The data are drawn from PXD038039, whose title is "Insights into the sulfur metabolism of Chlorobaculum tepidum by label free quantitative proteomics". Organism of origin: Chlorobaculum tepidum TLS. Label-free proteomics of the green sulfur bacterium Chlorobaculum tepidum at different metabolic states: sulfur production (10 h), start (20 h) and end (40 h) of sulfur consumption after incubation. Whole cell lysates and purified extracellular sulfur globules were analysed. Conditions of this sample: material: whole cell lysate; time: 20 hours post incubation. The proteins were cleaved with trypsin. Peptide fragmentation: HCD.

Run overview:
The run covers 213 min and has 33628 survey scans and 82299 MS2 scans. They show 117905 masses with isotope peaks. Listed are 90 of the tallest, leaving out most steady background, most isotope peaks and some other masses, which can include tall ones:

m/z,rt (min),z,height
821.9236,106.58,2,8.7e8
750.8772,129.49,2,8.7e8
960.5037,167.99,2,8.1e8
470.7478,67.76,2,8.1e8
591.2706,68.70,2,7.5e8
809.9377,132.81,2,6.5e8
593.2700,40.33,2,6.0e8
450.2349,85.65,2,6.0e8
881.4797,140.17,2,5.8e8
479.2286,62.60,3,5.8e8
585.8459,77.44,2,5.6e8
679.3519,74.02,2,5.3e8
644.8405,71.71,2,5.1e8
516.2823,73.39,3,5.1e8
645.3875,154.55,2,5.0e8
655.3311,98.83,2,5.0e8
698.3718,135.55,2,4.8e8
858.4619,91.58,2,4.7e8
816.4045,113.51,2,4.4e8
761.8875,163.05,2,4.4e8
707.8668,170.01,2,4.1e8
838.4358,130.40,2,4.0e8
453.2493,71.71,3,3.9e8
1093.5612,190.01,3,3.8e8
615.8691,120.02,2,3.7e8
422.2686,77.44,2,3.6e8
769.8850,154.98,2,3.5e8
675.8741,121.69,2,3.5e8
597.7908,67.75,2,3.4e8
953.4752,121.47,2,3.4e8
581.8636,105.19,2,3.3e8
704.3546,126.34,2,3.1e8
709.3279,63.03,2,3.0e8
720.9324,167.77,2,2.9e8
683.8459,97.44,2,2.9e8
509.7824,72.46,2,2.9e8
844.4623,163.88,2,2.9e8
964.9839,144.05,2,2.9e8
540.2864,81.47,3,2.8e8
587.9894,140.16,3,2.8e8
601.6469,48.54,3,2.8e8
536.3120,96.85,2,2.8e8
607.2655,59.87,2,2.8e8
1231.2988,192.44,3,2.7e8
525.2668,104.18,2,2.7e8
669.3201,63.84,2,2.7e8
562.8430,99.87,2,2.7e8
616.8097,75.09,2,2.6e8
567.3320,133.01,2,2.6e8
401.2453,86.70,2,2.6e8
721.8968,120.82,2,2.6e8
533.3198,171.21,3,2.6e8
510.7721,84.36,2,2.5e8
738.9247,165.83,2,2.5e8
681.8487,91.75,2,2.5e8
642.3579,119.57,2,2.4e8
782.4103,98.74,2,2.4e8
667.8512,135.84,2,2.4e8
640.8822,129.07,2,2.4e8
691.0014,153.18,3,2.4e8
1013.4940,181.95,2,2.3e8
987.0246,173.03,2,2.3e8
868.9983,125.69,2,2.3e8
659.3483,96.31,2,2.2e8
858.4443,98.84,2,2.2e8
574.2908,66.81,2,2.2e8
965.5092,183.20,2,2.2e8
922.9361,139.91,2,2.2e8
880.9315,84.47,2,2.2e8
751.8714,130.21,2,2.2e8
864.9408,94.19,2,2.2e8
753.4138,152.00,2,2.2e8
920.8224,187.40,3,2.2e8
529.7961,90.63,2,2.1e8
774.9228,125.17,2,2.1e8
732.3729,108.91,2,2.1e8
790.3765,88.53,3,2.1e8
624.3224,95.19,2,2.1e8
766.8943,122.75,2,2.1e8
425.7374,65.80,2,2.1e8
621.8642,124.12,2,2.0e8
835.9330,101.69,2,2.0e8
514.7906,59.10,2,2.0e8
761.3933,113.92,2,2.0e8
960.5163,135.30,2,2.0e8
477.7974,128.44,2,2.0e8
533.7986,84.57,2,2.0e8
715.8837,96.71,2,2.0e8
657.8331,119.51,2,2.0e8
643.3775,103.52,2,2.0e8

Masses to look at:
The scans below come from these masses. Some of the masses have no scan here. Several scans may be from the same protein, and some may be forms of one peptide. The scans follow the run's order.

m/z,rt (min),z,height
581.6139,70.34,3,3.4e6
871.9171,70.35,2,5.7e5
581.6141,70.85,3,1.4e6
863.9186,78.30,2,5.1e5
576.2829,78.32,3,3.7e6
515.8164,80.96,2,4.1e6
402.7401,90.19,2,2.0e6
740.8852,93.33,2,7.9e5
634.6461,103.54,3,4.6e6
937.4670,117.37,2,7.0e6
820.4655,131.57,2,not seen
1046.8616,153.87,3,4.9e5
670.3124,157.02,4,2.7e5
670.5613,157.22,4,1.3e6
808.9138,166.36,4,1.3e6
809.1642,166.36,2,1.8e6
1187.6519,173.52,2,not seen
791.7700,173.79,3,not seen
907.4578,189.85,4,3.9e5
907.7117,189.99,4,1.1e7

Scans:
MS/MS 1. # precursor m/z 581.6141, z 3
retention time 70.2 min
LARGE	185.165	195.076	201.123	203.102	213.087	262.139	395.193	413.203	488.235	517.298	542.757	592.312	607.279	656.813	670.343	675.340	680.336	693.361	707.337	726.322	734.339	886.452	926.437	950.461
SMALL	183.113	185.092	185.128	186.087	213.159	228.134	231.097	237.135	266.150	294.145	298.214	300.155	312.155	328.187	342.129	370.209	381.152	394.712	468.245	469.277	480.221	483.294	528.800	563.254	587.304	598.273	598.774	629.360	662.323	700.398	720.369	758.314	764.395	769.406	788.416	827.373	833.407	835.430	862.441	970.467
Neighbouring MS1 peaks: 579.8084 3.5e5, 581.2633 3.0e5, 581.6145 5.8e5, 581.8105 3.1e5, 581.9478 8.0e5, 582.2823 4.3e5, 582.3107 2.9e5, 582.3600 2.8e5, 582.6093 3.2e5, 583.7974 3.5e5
Call: ETVTVENHVM(ox)VPEDK - 0.99
What each peak is:
mz,ion
203.102,a(2)
213.087,b(2)-H2O
231.097,b(2)
262.139,y(2)
312.155,b(3)-H2O
342.129,int. PED
381.152,int. ENH
413.203,b(4)-H2O
480.221,int. VENH
488.235,y(4)
542.757,y(9)²⁺
587.304,y(5)
598.273,y(10)-H2O²⁺
598.774,y(10)-H2O²⁺ 13C
607.279,y(10)²⁺
656.813,y(11)²⁺
670.343,y(6)-CH4SO
675.340,y(12)-CH4SO²⁺
707.337,y(12)²⁺
734.339,y(6)
769.406,y(7)-CH4SO
833.407,y(7)
970.467,y(8)
Further peaks fit a co-eluting peptide: VLDAATGQM(ox)LK (2+), giving b(2) 213.159, b(3) 328.187, y(5) 592.312, y(6) 693.361, y(7) 764.395, y(8) 835.430, y(9) 950.461

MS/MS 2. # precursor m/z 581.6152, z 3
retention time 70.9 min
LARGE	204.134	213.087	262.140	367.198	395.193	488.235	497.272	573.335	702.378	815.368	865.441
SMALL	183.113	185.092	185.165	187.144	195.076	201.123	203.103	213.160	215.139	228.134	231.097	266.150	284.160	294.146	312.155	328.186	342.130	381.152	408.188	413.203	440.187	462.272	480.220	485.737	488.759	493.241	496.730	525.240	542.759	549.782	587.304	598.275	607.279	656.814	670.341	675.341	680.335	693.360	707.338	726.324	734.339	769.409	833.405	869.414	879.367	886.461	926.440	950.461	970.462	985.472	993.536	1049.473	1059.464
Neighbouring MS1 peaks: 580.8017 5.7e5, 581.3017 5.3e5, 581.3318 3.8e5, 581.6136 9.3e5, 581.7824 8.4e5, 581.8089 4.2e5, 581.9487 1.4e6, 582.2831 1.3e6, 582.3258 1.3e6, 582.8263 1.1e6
Same precursor as scan 1. Shared peaks include that scan's y(5), y(6), y(7), y(8), y(9)²⁺, y(10)²⁺, y(11)²⁺ and y(12)²⁺.
Call: ETVTVENHVM(ox)VPEDK - 0.99
What each peak is:
mz,ion
203.103,a(2)
213.087,b(2)-H2O
231.097,b(2)
262.140,y(2)
312.155,b(3)-H2O
342.130,int. PED
381.152,int. ENH
413.203,b(4)-H2O
480.220,int. VENH
485.737,y(8)²⁺
488.235,y(4)
542.759,y(9)²⁺
587.304,y(5)
598.275,y(10)-H2O²⁺
607.279,y(10)²⁺
656.814,y(11)²⁺
670.341,y(6)-CH4SO
675.341,y(12)-CH4SO²⁺
707.338,y(12)²⁺
734.339,y(6)
769.409,y(7)-CH4SO
833.405,y(7)
970.462,y(8)

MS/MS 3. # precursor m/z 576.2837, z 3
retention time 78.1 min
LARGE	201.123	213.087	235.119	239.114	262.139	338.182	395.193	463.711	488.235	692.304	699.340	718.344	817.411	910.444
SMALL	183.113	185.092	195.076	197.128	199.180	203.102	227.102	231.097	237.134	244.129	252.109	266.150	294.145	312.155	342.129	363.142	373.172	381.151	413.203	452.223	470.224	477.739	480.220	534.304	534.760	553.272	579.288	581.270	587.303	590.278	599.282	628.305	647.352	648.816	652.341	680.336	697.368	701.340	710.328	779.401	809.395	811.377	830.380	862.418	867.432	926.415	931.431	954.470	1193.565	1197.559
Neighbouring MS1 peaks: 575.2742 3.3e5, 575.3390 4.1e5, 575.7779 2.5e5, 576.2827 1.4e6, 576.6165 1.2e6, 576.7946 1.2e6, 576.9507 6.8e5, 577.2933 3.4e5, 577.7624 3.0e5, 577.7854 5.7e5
Relative to scan 1, the neutral mass is about 15.99 Da lighter. The peaks in common include that scan's b(2), y(2), y(4) and y(5). Shifted by that mass, divided by the ion's charge: that scan's y(6) to 718.344, y(7) to 817.411, y(8) to 954.470, y(9)²⁺ to 534.760, y(10)²⁺ to 599.282.
Call: ETVTVENHVMVPEDK - 0.99
What each peak is:
mz,ion
183.113,int. TV-H2O
197.128,int. VP
201.123,int. TV
203.102,a(2)
213.087,b(2)-H2O
227.102,int. PE
231.097,b(2)
237.134,int. HV
244.129,y(2)-H2O
252.109,int. NH
262.139,y(2)
312.155,b(3)-H2O
342.129,int. PED
363.142,int. ENH-H2O
373.172,y(3)-H2O
381.151,int. ENH
413.203,b(4)-H2O
470.224,y(4)-H2O
477.739,y(8)²⁺
480.220,int. VENH
488.235,y(4)
534.760,y(9)²⁺
587.303,y(5)
590.278,y(10)-H2O²⁺
599.282,y(10)²⁺
648.816,y(11)²⁺
699.340,y(12)²⁺
718.344,y(6)
817.411,y(7)
954.470,y(8)
1197.559,y(10)

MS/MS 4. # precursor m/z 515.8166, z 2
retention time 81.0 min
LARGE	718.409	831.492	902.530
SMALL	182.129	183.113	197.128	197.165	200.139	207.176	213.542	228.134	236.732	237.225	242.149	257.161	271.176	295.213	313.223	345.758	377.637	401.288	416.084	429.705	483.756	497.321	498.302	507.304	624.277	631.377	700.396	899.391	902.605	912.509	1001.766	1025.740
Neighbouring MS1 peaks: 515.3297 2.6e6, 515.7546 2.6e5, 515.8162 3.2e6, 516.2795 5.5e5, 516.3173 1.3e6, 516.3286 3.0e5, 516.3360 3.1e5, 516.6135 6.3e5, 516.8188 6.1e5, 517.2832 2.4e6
Call: KALSTEILR - 0.99
What each peak is:
mz,ion
182.129,b(2)-H2O
183.113,b(2)-NH3
200.139,b(2)
242.149,b(5)-H2O²⁺
271.176,y(2)-NH3
295.213,b(3)-H2O
313.223,b(3)
401.288,y(3)
507.304,precursor-NH3²⁺
631.377,y(5)
700.396,y(6)-H2O
718.409,y(6)
831.492,y(7)
902.530,y(8)

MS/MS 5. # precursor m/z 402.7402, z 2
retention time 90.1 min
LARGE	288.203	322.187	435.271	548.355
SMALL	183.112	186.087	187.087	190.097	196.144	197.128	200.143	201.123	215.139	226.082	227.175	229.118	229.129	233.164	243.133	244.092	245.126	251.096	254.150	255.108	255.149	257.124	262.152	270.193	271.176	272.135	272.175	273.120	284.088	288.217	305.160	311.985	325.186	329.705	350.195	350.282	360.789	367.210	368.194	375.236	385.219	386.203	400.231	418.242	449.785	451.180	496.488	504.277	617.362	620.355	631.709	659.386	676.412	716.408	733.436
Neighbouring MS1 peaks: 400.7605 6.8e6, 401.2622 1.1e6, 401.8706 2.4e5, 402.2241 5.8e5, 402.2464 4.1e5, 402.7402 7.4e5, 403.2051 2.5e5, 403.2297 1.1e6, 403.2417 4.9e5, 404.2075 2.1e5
Call: AGQLLFR - 0.99
What each peak is:
mz,ion
229.129,a(3)
257.124,b(3)
305.160,y(2)-NH3
322.187,y(2)
418.242,y(3)-NH3
435.271,y(3)
548.355,y(4)
659.386,y(5)-NH3
676.412,y(5)
716.408,y(6)-NH3
733.436,y(6)

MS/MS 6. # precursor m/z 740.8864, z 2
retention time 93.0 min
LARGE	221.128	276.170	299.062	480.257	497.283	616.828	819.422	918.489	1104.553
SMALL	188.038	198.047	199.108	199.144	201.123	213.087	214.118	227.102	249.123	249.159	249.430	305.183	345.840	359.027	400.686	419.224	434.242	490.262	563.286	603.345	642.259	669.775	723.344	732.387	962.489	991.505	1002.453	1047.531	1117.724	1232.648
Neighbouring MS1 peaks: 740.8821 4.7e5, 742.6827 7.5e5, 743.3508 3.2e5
Call: TFKGEVSEIANSAK - 0.99
What each peak is:
mz,ion
201.123,y(2)-NH3
221.128,a(2)
249.123,b(2)
276.170,int. FK
305.183,y(3)
419.224,y(4)
434.242,b(4)
490.262,y(5)
563.286,b(5)
603.345,y(6)
616.828,y(12)²⁺
732.387,y(7)
819.422,y(8)
918.489,y(9)
991.505,b(9)
1047.531,y(10)
1104.553,y(11)
1232.648,y(12)

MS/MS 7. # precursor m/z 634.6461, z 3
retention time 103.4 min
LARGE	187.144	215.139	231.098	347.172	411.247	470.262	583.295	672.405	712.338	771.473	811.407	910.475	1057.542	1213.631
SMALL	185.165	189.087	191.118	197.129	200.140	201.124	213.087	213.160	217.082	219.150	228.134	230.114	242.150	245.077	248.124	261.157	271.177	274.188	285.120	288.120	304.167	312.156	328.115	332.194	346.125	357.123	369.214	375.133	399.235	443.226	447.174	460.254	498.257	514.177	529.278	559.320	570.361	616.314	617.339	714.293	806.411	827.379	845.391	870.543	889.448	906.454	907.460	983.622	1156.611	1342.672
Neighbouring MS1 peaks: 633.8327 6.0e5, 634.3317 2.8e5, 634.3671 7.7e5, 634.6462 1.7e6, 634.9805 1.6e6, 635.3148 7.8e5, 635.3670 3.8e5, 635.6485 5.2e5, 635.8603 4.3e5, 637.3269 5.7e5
Call: LTDETEGVFVVEGDHVR - 0.99
What each peak is:
mz,ion
187.144,a(2)
189.087,int. TD-CO
197.129,b(2)-H2O
213.087,int. ET-H2O
215.139,b(2)
217.082,int. TD
231.098,int. ET
245.077,int. DE
274.188,y(2)
288.120,int. TEG
304.167,int. GVF
312.156,b(3)-H2O
328.115,int. TDE-H2O
346.125,int. TDE
411.247,y(3)
447.174,int. TDET
529.278,y(9)²⁺
583.295,y(5)
712.338,y(6)
811.407,y(7)
827.379,b(8)-H2O
845.391,b(8)
910.475,y(8)
1057.542,y(9)
1156.611,y(10)
1213.631,y(11)
1342.672,y(12)

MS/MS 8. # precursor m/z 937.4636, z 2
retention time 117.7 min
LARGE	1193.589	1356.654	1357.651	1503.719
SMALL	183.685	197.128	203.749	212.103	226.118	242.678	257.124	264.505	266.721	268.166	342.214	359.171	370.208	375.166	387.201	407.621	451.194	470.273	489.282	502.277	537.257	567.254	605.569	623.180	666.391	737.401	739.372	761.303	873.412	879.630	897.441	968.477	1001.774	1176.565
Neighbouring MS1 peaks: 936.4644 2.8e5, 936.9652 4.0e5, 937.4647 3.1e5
Call: none found
Several fragments fit a peptide of similar m/z: AGAGIFYPQASATFSQTR (2+), giving b(4) 257.124, b(5) 370.208, y(6) 739.372, y(8) 897.441, y(9) 968.477, y(11) 1193.589, y(12) 1356.654, y(13) 1503.719

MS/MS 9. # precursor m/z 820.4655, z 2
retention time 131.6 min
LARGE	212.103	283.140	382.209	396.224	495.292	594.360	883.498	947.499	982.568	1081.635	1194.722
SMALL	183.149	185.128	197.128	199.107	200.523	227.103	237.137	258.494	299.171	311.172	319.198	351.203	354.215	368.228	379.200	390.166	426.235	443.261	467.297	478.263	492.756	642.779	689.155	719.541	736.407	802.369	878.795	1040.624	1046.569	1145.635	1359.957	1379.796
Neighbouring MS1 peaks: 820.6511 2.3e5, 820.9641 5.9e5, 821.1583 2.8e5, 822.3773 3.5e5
Call: VPNALVVPIQSVTM(ox)R - 0.90
What each peak is:
mz,ion
197.128,b(2)
283.140,int. PNA
299.171,int. NAL
311.172,b(3)
354.215,a(4)
382.209,b(4)
396.224,int. PNAL
426.235,int. PIQS
467.297,a(5)
478.263,b(5)-NH3
495.292,b(5)
594.360,b(6)
883.498,y(8)-CH4SO
947.499,y(8)
982.568,y(9)-CH4SO
1046.569,y(9)
1081.635,y(10)-CH4SO
1145.635,y(10)
1194.722,y(11)-CH4SO
1379.796,y(13)-CH4SO

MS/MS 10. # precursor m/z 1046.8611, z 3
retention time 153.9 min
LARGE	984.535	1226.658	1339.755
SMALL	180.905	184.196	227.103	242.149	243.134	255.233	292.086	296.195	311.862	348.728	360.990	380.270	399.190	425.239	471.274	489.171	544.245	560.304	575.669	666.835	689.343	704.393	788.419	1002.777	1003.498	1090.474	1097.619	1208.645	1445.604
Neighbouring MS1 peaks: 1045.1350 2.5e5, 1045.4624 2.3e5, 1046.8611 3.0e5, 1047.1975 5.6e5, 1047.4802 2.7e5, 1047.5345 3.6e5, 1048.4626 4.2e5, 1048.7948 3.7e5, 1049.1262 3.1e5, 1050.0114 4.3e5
Call: IQPETEVAM(ox)SPDVSGEIIELPVVEGQEVK - 0.90
What each peak is:
mz,ion
227.103,int. PE
242.149,b(2)
243.134,int. EI
296.195,int. PVV
399.190,int. SPDV
425.239,int. PVVE
560.304,y(5)
689.343,y(6)
788.419,y(7)
984.535,y(9)
1097.619,y(10)
1208.645,y(11)-H2O
1226.658,y(11)
1339.755,y(12)

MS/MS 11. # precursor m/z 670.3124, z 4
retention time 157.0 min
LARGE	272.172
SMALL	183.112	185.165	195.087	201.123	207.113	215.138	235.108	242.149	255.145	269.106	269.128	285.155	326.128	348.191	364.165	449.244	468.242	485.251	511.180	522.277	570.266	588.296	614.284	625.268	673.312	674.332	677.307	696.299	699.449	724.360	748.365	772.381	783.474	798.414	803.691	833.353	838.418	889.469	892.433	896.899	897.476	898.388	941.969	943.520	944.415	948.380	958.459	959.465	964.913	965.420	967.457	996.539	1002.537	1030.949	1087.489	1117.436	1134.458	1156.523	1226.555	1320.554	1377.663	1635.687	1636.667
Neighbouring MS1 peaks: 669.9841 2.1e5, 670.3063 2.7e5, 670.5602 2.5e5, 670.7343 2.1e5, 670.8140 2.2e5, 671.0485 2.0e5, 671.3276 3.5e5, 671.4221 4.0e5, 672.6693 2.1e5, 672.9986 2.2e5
Call: AYIMHGVWESVWDHENSHLDPR - 0.90
What each peak is:
mz,ion
195.087,int. HG
207.113,a(2)
235.108,b(2)
255.145,y(2)-NH3
269.106,int. MH
272.172,y(2)
326.128,int. MHG
348.191,b(3)
673.312,b(6)
772.381,b(7)
838.418,y(7)
958.459,b(8)
959.465,b(8) 13C
967.457,y(8)
1156.523,b(10)-H2O

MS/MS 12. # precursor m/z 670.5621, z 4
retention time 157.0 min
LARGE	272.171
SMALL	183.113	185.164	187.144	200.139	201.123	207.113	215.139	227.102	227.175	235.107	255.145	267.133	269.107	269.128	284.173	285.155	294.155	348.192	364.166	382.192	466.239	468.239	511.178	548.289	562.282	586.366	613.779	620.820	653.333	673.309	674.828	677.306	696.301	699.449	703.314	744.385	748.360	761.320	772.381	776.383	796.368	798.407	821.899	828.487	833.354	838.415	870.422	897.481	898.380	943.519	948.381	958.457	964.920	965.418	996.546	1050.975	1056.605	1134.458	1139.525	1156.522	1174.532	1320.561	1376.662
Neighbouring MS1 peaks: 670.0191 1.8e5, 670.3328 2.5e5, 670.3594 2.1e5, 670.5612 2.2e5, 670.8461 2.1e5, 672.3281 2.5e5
Call: AYIMHGVWESVWDHENSHLDPR at M+1 - 0.90
What each peak is:
mz,ion
207.113,a(2)
235.107,b(2)
255.145,y(2)-NH3
269.107,int. MH
272.171,y(2)
294.155,int. HGV
348.192,b(3)
382.192,int. IMH
673.309,b(6)
703.314,y(11)²⁺
744.385,a(7)
772.381,b(7)
796.368,y(13)²⁺
838.415,y(7)
958.457,b(8)
1156.522,b(10)-H2O
1174.532,b(10)

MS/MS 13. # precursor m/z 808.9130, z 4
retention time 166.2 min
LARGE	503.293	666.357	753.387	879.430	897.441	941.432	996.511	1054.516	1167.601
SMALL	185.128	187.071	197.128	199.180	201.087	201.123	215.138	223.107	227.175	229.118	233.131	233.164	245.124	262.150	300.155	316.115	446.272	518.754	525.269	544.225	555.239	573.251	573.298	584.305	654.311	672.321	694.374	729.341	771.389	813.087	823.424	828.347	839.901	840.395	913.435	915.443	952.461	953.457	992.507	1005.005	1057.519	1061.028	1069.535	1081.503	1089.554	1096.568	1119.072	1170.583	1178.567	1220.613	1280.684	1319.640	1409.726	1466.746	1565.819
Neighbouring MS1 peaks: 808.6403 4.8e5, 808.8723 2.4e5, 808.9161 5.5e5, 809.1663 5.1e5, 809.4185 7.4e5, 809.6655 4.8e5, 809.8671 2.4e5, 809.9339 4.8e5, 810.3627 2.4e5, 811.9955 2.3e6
Call: TGTTDNTHIIILEGVKEGEEVVSGSYGAISR - 0.99
What each peak is:
mz,ion
185.128,int. AI
187.071,int. EG
199.180,int. II-CO
201.123,int. IS
227.175,int. II
229.118,int. EV
245.124,y(2)-NH3
262.150,y(2)
300.155,int. LEG
316.115,int. EGE
446.272,y(4)
503.293,y(5)
518.754,b(10)-H2O²⁺
584.305,b(11)²⁺
666.357,y(6)
753.387,y(7)
828.347,b(8)
879.430,y(9)-H2O
897.441,y(9)
913.435,a(9)
941.432,b(9)
996.511,y(10)
1005.005,b(19)²⁺
1054.516,b(10)
1061.028,b(20)-NH3²⁺
1069.535,b(20)²⁺
1119.072,b(21)²⁺
1167.601,b(11)
1280.684,b(12)
1409.726,b(13)
1466.746,b(14)
1565.819,b(15)

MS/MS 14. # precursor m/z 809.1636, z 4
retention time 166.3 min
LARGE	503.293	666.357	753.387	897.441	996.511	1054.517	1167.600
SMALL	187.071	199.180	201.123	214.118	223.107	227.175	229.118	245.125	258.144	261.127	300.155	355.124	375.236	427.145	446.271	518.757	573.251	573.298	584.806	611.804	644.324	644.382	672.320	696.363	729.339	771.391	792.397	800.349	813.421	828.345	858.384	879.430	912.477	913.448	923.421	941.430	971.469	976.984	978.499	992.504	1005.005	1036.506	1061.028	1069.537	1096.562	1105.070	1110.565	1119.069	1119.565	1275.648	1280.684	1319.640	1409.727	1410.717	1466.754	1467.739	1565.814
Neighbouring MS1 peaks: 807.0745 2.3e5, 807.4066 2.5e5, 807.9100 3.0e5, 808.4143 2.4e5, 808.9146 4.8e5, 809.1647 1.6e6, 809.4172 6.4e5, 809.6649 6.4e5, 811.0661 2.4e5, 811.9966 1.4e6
Call: TGTTDNTHIIILEGVKEGEEVVSGSYGAISR at M+1 - 0.99
What each peak is:
mz,ion
187.071,int. EG
199.180,int. II-CO
201.123,int. IS
227.175,int. II
229.118,int. EV
245.125,y(2)-NH3
258.144,int. KE
300.155,int. LEG
375.236,y(3)
446.271,y(4)
503.293,y(5)
518.757,b(10)-H2O²⁺
666.357,y(6)
696.363,b(13)-H2O²⁺
753.387,y(7)
792.397,y(8)-H2O
800.349,a(8)
828.345,b(8)
879.430,y(9)-H2O
897.441,y(9)
923.421,b(9)-H2O
941.430,b(9)
976.984,y(19)²⁺
978.499,y(10)-H2O
996.511,y(10)
1005.005,b(19)²⁺
1036.506,b(10)-H2O
1054.517,b(10)
1061.028,b(20)-NH3²⁺
1069.537,b(20)²⁺
1110.565,b(21)-NH3²⁺
1119.069,b(21)²⁺
1119.565,b(21)²⁺ 13C
1167.600,b(11)
1280.684,b(12)
1409.727,b(13)
1466.754,b(14)
1565.814,b(15)

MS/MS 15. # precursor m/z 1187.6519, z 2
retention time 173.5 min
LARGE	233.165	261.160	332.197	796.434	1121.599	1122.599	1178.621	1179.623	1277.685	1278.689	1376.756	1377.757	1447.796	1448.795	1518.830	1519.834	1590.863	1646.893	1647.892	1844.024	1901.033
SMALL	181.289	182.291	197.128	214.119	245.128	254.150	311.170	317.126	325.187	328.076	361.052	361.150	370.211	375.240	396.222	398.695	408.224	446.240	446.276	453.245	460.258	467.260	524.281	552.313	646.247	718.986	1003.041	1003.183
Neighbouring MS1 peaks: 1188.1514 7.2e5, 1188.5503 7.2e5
Call: FLAAAGPVGAAAVVGPVEPFYLTR at M+1 - 0.90
What each peak is:
mz,ion
214.119,int. AAA
233.165,a(2)
254.150,int. GPV
261.160,b(2)
311.170,int. GPVG
325.187,int. AGPV
332.197,b(3)
396.222,int. PVGAA
467.260,int. PVGAAA
552.313,y(4)
796.434,y(6)
1121.599,y(9)
1122.599,y(9) 13C
1178.621,y(10)
1179.623,y(10) 13C
1277.685,y(11)
1278.689,y(11) 13C
1376.756,y(12)
1377.757,y(12) 13C
1447.796,y(13)
1448.795,y(13) 13C
1518.830,y(14)
1519.834,y(14) 13C
1646.893,y(16)
1647.892,y(16) 13C

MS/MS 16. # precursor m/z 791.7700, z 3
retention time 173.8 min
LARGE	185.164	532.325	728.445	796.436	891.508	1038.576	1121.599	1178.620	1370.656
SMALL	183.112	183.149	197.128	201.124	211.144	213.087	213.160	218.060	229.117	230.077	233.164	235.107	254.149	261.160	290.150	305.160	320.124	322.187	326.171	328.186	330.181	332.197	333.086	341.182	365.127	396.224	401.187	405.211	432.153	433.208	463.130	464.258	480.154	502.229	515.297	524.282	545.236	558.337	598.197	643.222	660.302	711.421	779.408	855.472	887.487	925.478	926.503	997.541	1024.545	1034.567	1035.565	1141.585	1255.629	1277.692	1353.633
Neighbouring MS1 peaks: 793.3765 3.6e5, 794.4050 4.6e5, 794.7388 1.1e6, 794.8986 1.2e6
Call: FLAAAGPVGAAAVVGPVEPFYLTR - 0.90
What each peak is:
mz,ion
233.164,a(2)
254.149,int. GPV
261.160,b(2)
326.171,int. PVE
332.197,b(3)
396.224,int. PVGAA
779.408,y(6)-NH3
796.436,y(6)
855.472,b(10)
925.478,y(7)
926.503,b(11)
997.541,b(12)
1024.545,y(8)
1121.599,y(9)
1178.620,y(10)
1277.692,y(11)

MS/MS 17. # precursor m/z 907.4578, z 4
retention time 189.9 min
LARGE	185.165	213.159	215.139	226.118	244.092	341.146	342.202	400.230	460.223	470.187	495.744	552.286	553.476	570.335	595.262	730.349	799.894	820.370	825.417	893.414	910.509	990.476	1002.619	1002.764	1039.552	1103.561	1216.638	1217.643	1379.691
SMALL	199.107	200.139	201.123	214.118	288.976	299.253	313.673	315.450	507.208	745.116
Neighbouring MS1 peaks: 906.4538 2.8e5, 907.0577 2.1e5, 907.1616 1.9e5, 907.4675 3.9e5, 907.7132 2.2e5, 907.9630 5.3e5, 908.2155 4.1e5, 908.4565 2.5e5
Call: HAAWEPQVAILLQVAQDTFEPQDEPSGVGLPGAR - 0.90
What each peak is:
mz,ion
214.118,int. GVG
226.118,int. PQ
244.092,int. QD
341.146,int. PQD
400.230,y(4)
460.223,b(8)²⁺
470.187,int. EPQD
495.744,b(9)²⁺
552.286,b(10)²⁺
570.335,y(6)
595.262,b(5)
820.370,b(7)
910.509,y(10)
990.476,b(9)
1039.552,y(11)
1103.561,b(10)
1216.638,b(11)
1217.643,b(11) 13C
1379.691,y(14)

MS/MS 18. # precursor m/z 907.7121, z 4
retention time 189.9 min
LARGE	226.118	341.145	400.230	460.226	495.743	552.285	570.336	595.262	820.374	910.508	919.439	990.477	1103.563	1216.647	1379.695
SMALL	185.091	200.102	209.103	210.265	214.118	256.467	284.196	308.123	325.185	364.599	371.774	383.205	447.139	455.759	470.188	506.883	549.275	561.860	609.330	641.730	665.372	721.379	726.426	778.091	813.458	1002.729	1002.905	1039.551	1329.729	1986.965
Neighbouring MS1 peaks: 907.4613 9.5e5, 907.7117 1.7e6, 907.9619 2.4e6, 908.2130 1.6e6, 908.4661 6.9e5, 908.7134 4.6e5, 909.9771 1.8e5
Call: HAAWEPQVAILLQVAQDTFEPQDEPSGVGLPGAR at M+1 - 0.90
What each peak is:
mz,ion
185.091,int. PS
200.102,int. AQ
209.103,b(2)
214.118,int. GVG
226.118,int. PQ
284.196,int. VAI
325.185,int. PQV
341.145,int. PQD
383.205,y(4)-NH3
400.230,y(4)
455.759,y(10)²⁺
460.226,b(8)²⁺
470.188,int. EPQD
495.743,b(9)²⁺
552.285,b(10)²⁺
570.336,y(6)
595.262,b(5)
665.372,b(12)²⁺
726.426,y(8)
813.458,y(9)
820.374,b(7)
910.508,y(10)
919.439,b(8)
990.477,b(9)
1039.551,y(11)
1103.563,b(10)
1216.647,b(11)
1329.729,b(12)
1379.695,y(14)

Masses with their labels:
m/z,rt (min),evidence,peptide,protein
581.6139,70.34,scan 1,ETVTVENHVM(ox)VPEDK,Uncharacterized protein (Q8KDY2)
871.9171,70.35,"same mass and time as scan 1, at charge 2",ETVTVENHVM(ox)VPEDK,Uncharacterized protein (Q8KDY2)
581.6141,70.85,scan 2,ETVTVENHVM(ox)VPEDK,Uncharacterized protein (Q8KDY2)
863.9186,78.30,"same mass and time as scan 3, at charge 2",ETVTVENHVMVPEDK,Uncharacterized protein (Q8KDY2)
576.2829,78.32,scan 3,ETVTVENHVMVPEDK,Uncharacterized protein (Q8KDY2)
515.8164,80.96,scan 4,KALSTEILR,Uncharacterized protein (Q8KDY2)
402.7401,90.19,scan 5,AGQLLFR,"Membrane fusion efflux protein, putative (Q8KCR5)"
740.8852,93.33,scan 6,TFKGEVSEIANSAK,"Membrane fusion efflux protein, putative (Q8KCR5)"
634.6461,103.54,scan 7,LTDETEGVFVVEGDHVR,"Membrane fusion efflux protein, putative (Q8KCR5)"
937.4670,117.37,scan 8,unknown,-
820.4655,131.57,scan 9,VPNALVVPIQSVTM(ox)R,"Membrane fusion efflux protein, putative (Q8KCR5)"
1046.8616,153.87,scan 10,IQPETEVAM(ox)SPDVSGEIIELPVVEGQEVK,"Membrane fusion efflux protein, putative (Q8KCR5)"
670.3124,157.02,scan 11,AYIMHGVWESVWDHENSHLDPR,Uncharacterized protein (Q8KDY2)
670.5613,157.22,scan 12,AYIMHGVWESVWDHENSHLDPR at M+1,Uncharacterized protein (Q8KDY2)
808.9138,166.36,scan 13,TGTTDNTHIIILEGVKEGEEVVSGSYGAISR,"Membrane fusion efflux protein, putative (Q8KCR5)"
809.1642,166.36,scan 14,TGTTDNTHIIILEGVKEGEEVVSGSYGAISR at M+1,"Membrane fusion efflux protein, putative (Q8KCR5)"
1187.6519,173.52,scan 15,FLAAAGPVGAAAVVGPVEPFYLTR at M+1,Uncharacterized protein (Q8KDY2)
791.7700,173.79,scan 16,FLAAAGPVGAAAVVGPVEPFYLTR,Uncharacterized protein (Q8KDY2)
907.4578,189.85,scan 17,HAAWEPQVAILLQVAQDTFEPQDEPSGVGLPGAR,Uncharacterized protein (Q8KDY2)
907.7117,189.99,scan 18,HAAWEPQVAILLQVAQDTFEPQDEPSGVGLPGAR at M+1,Uncharacterized protein (Q8KDY2)

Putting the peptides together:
- Scans 1, 2, 3, 4, 11, 12, 15, 16, 17 and 18: 5 peptides of Uncharacterized protein (CT0912, Q8KDY2). These scans cover residues 196-244, 251-259 and 269-314 of its 320 residues.
- Scans 5, 6, 7, 9, 10, 13 and 14: 6 peptides of Membrane fusion efflux protein, putative (CT1348, Q8KCR5). These scans cover residues 60-95, 260-273, 314-328, 356-372 and 378-408 of its 422 residues.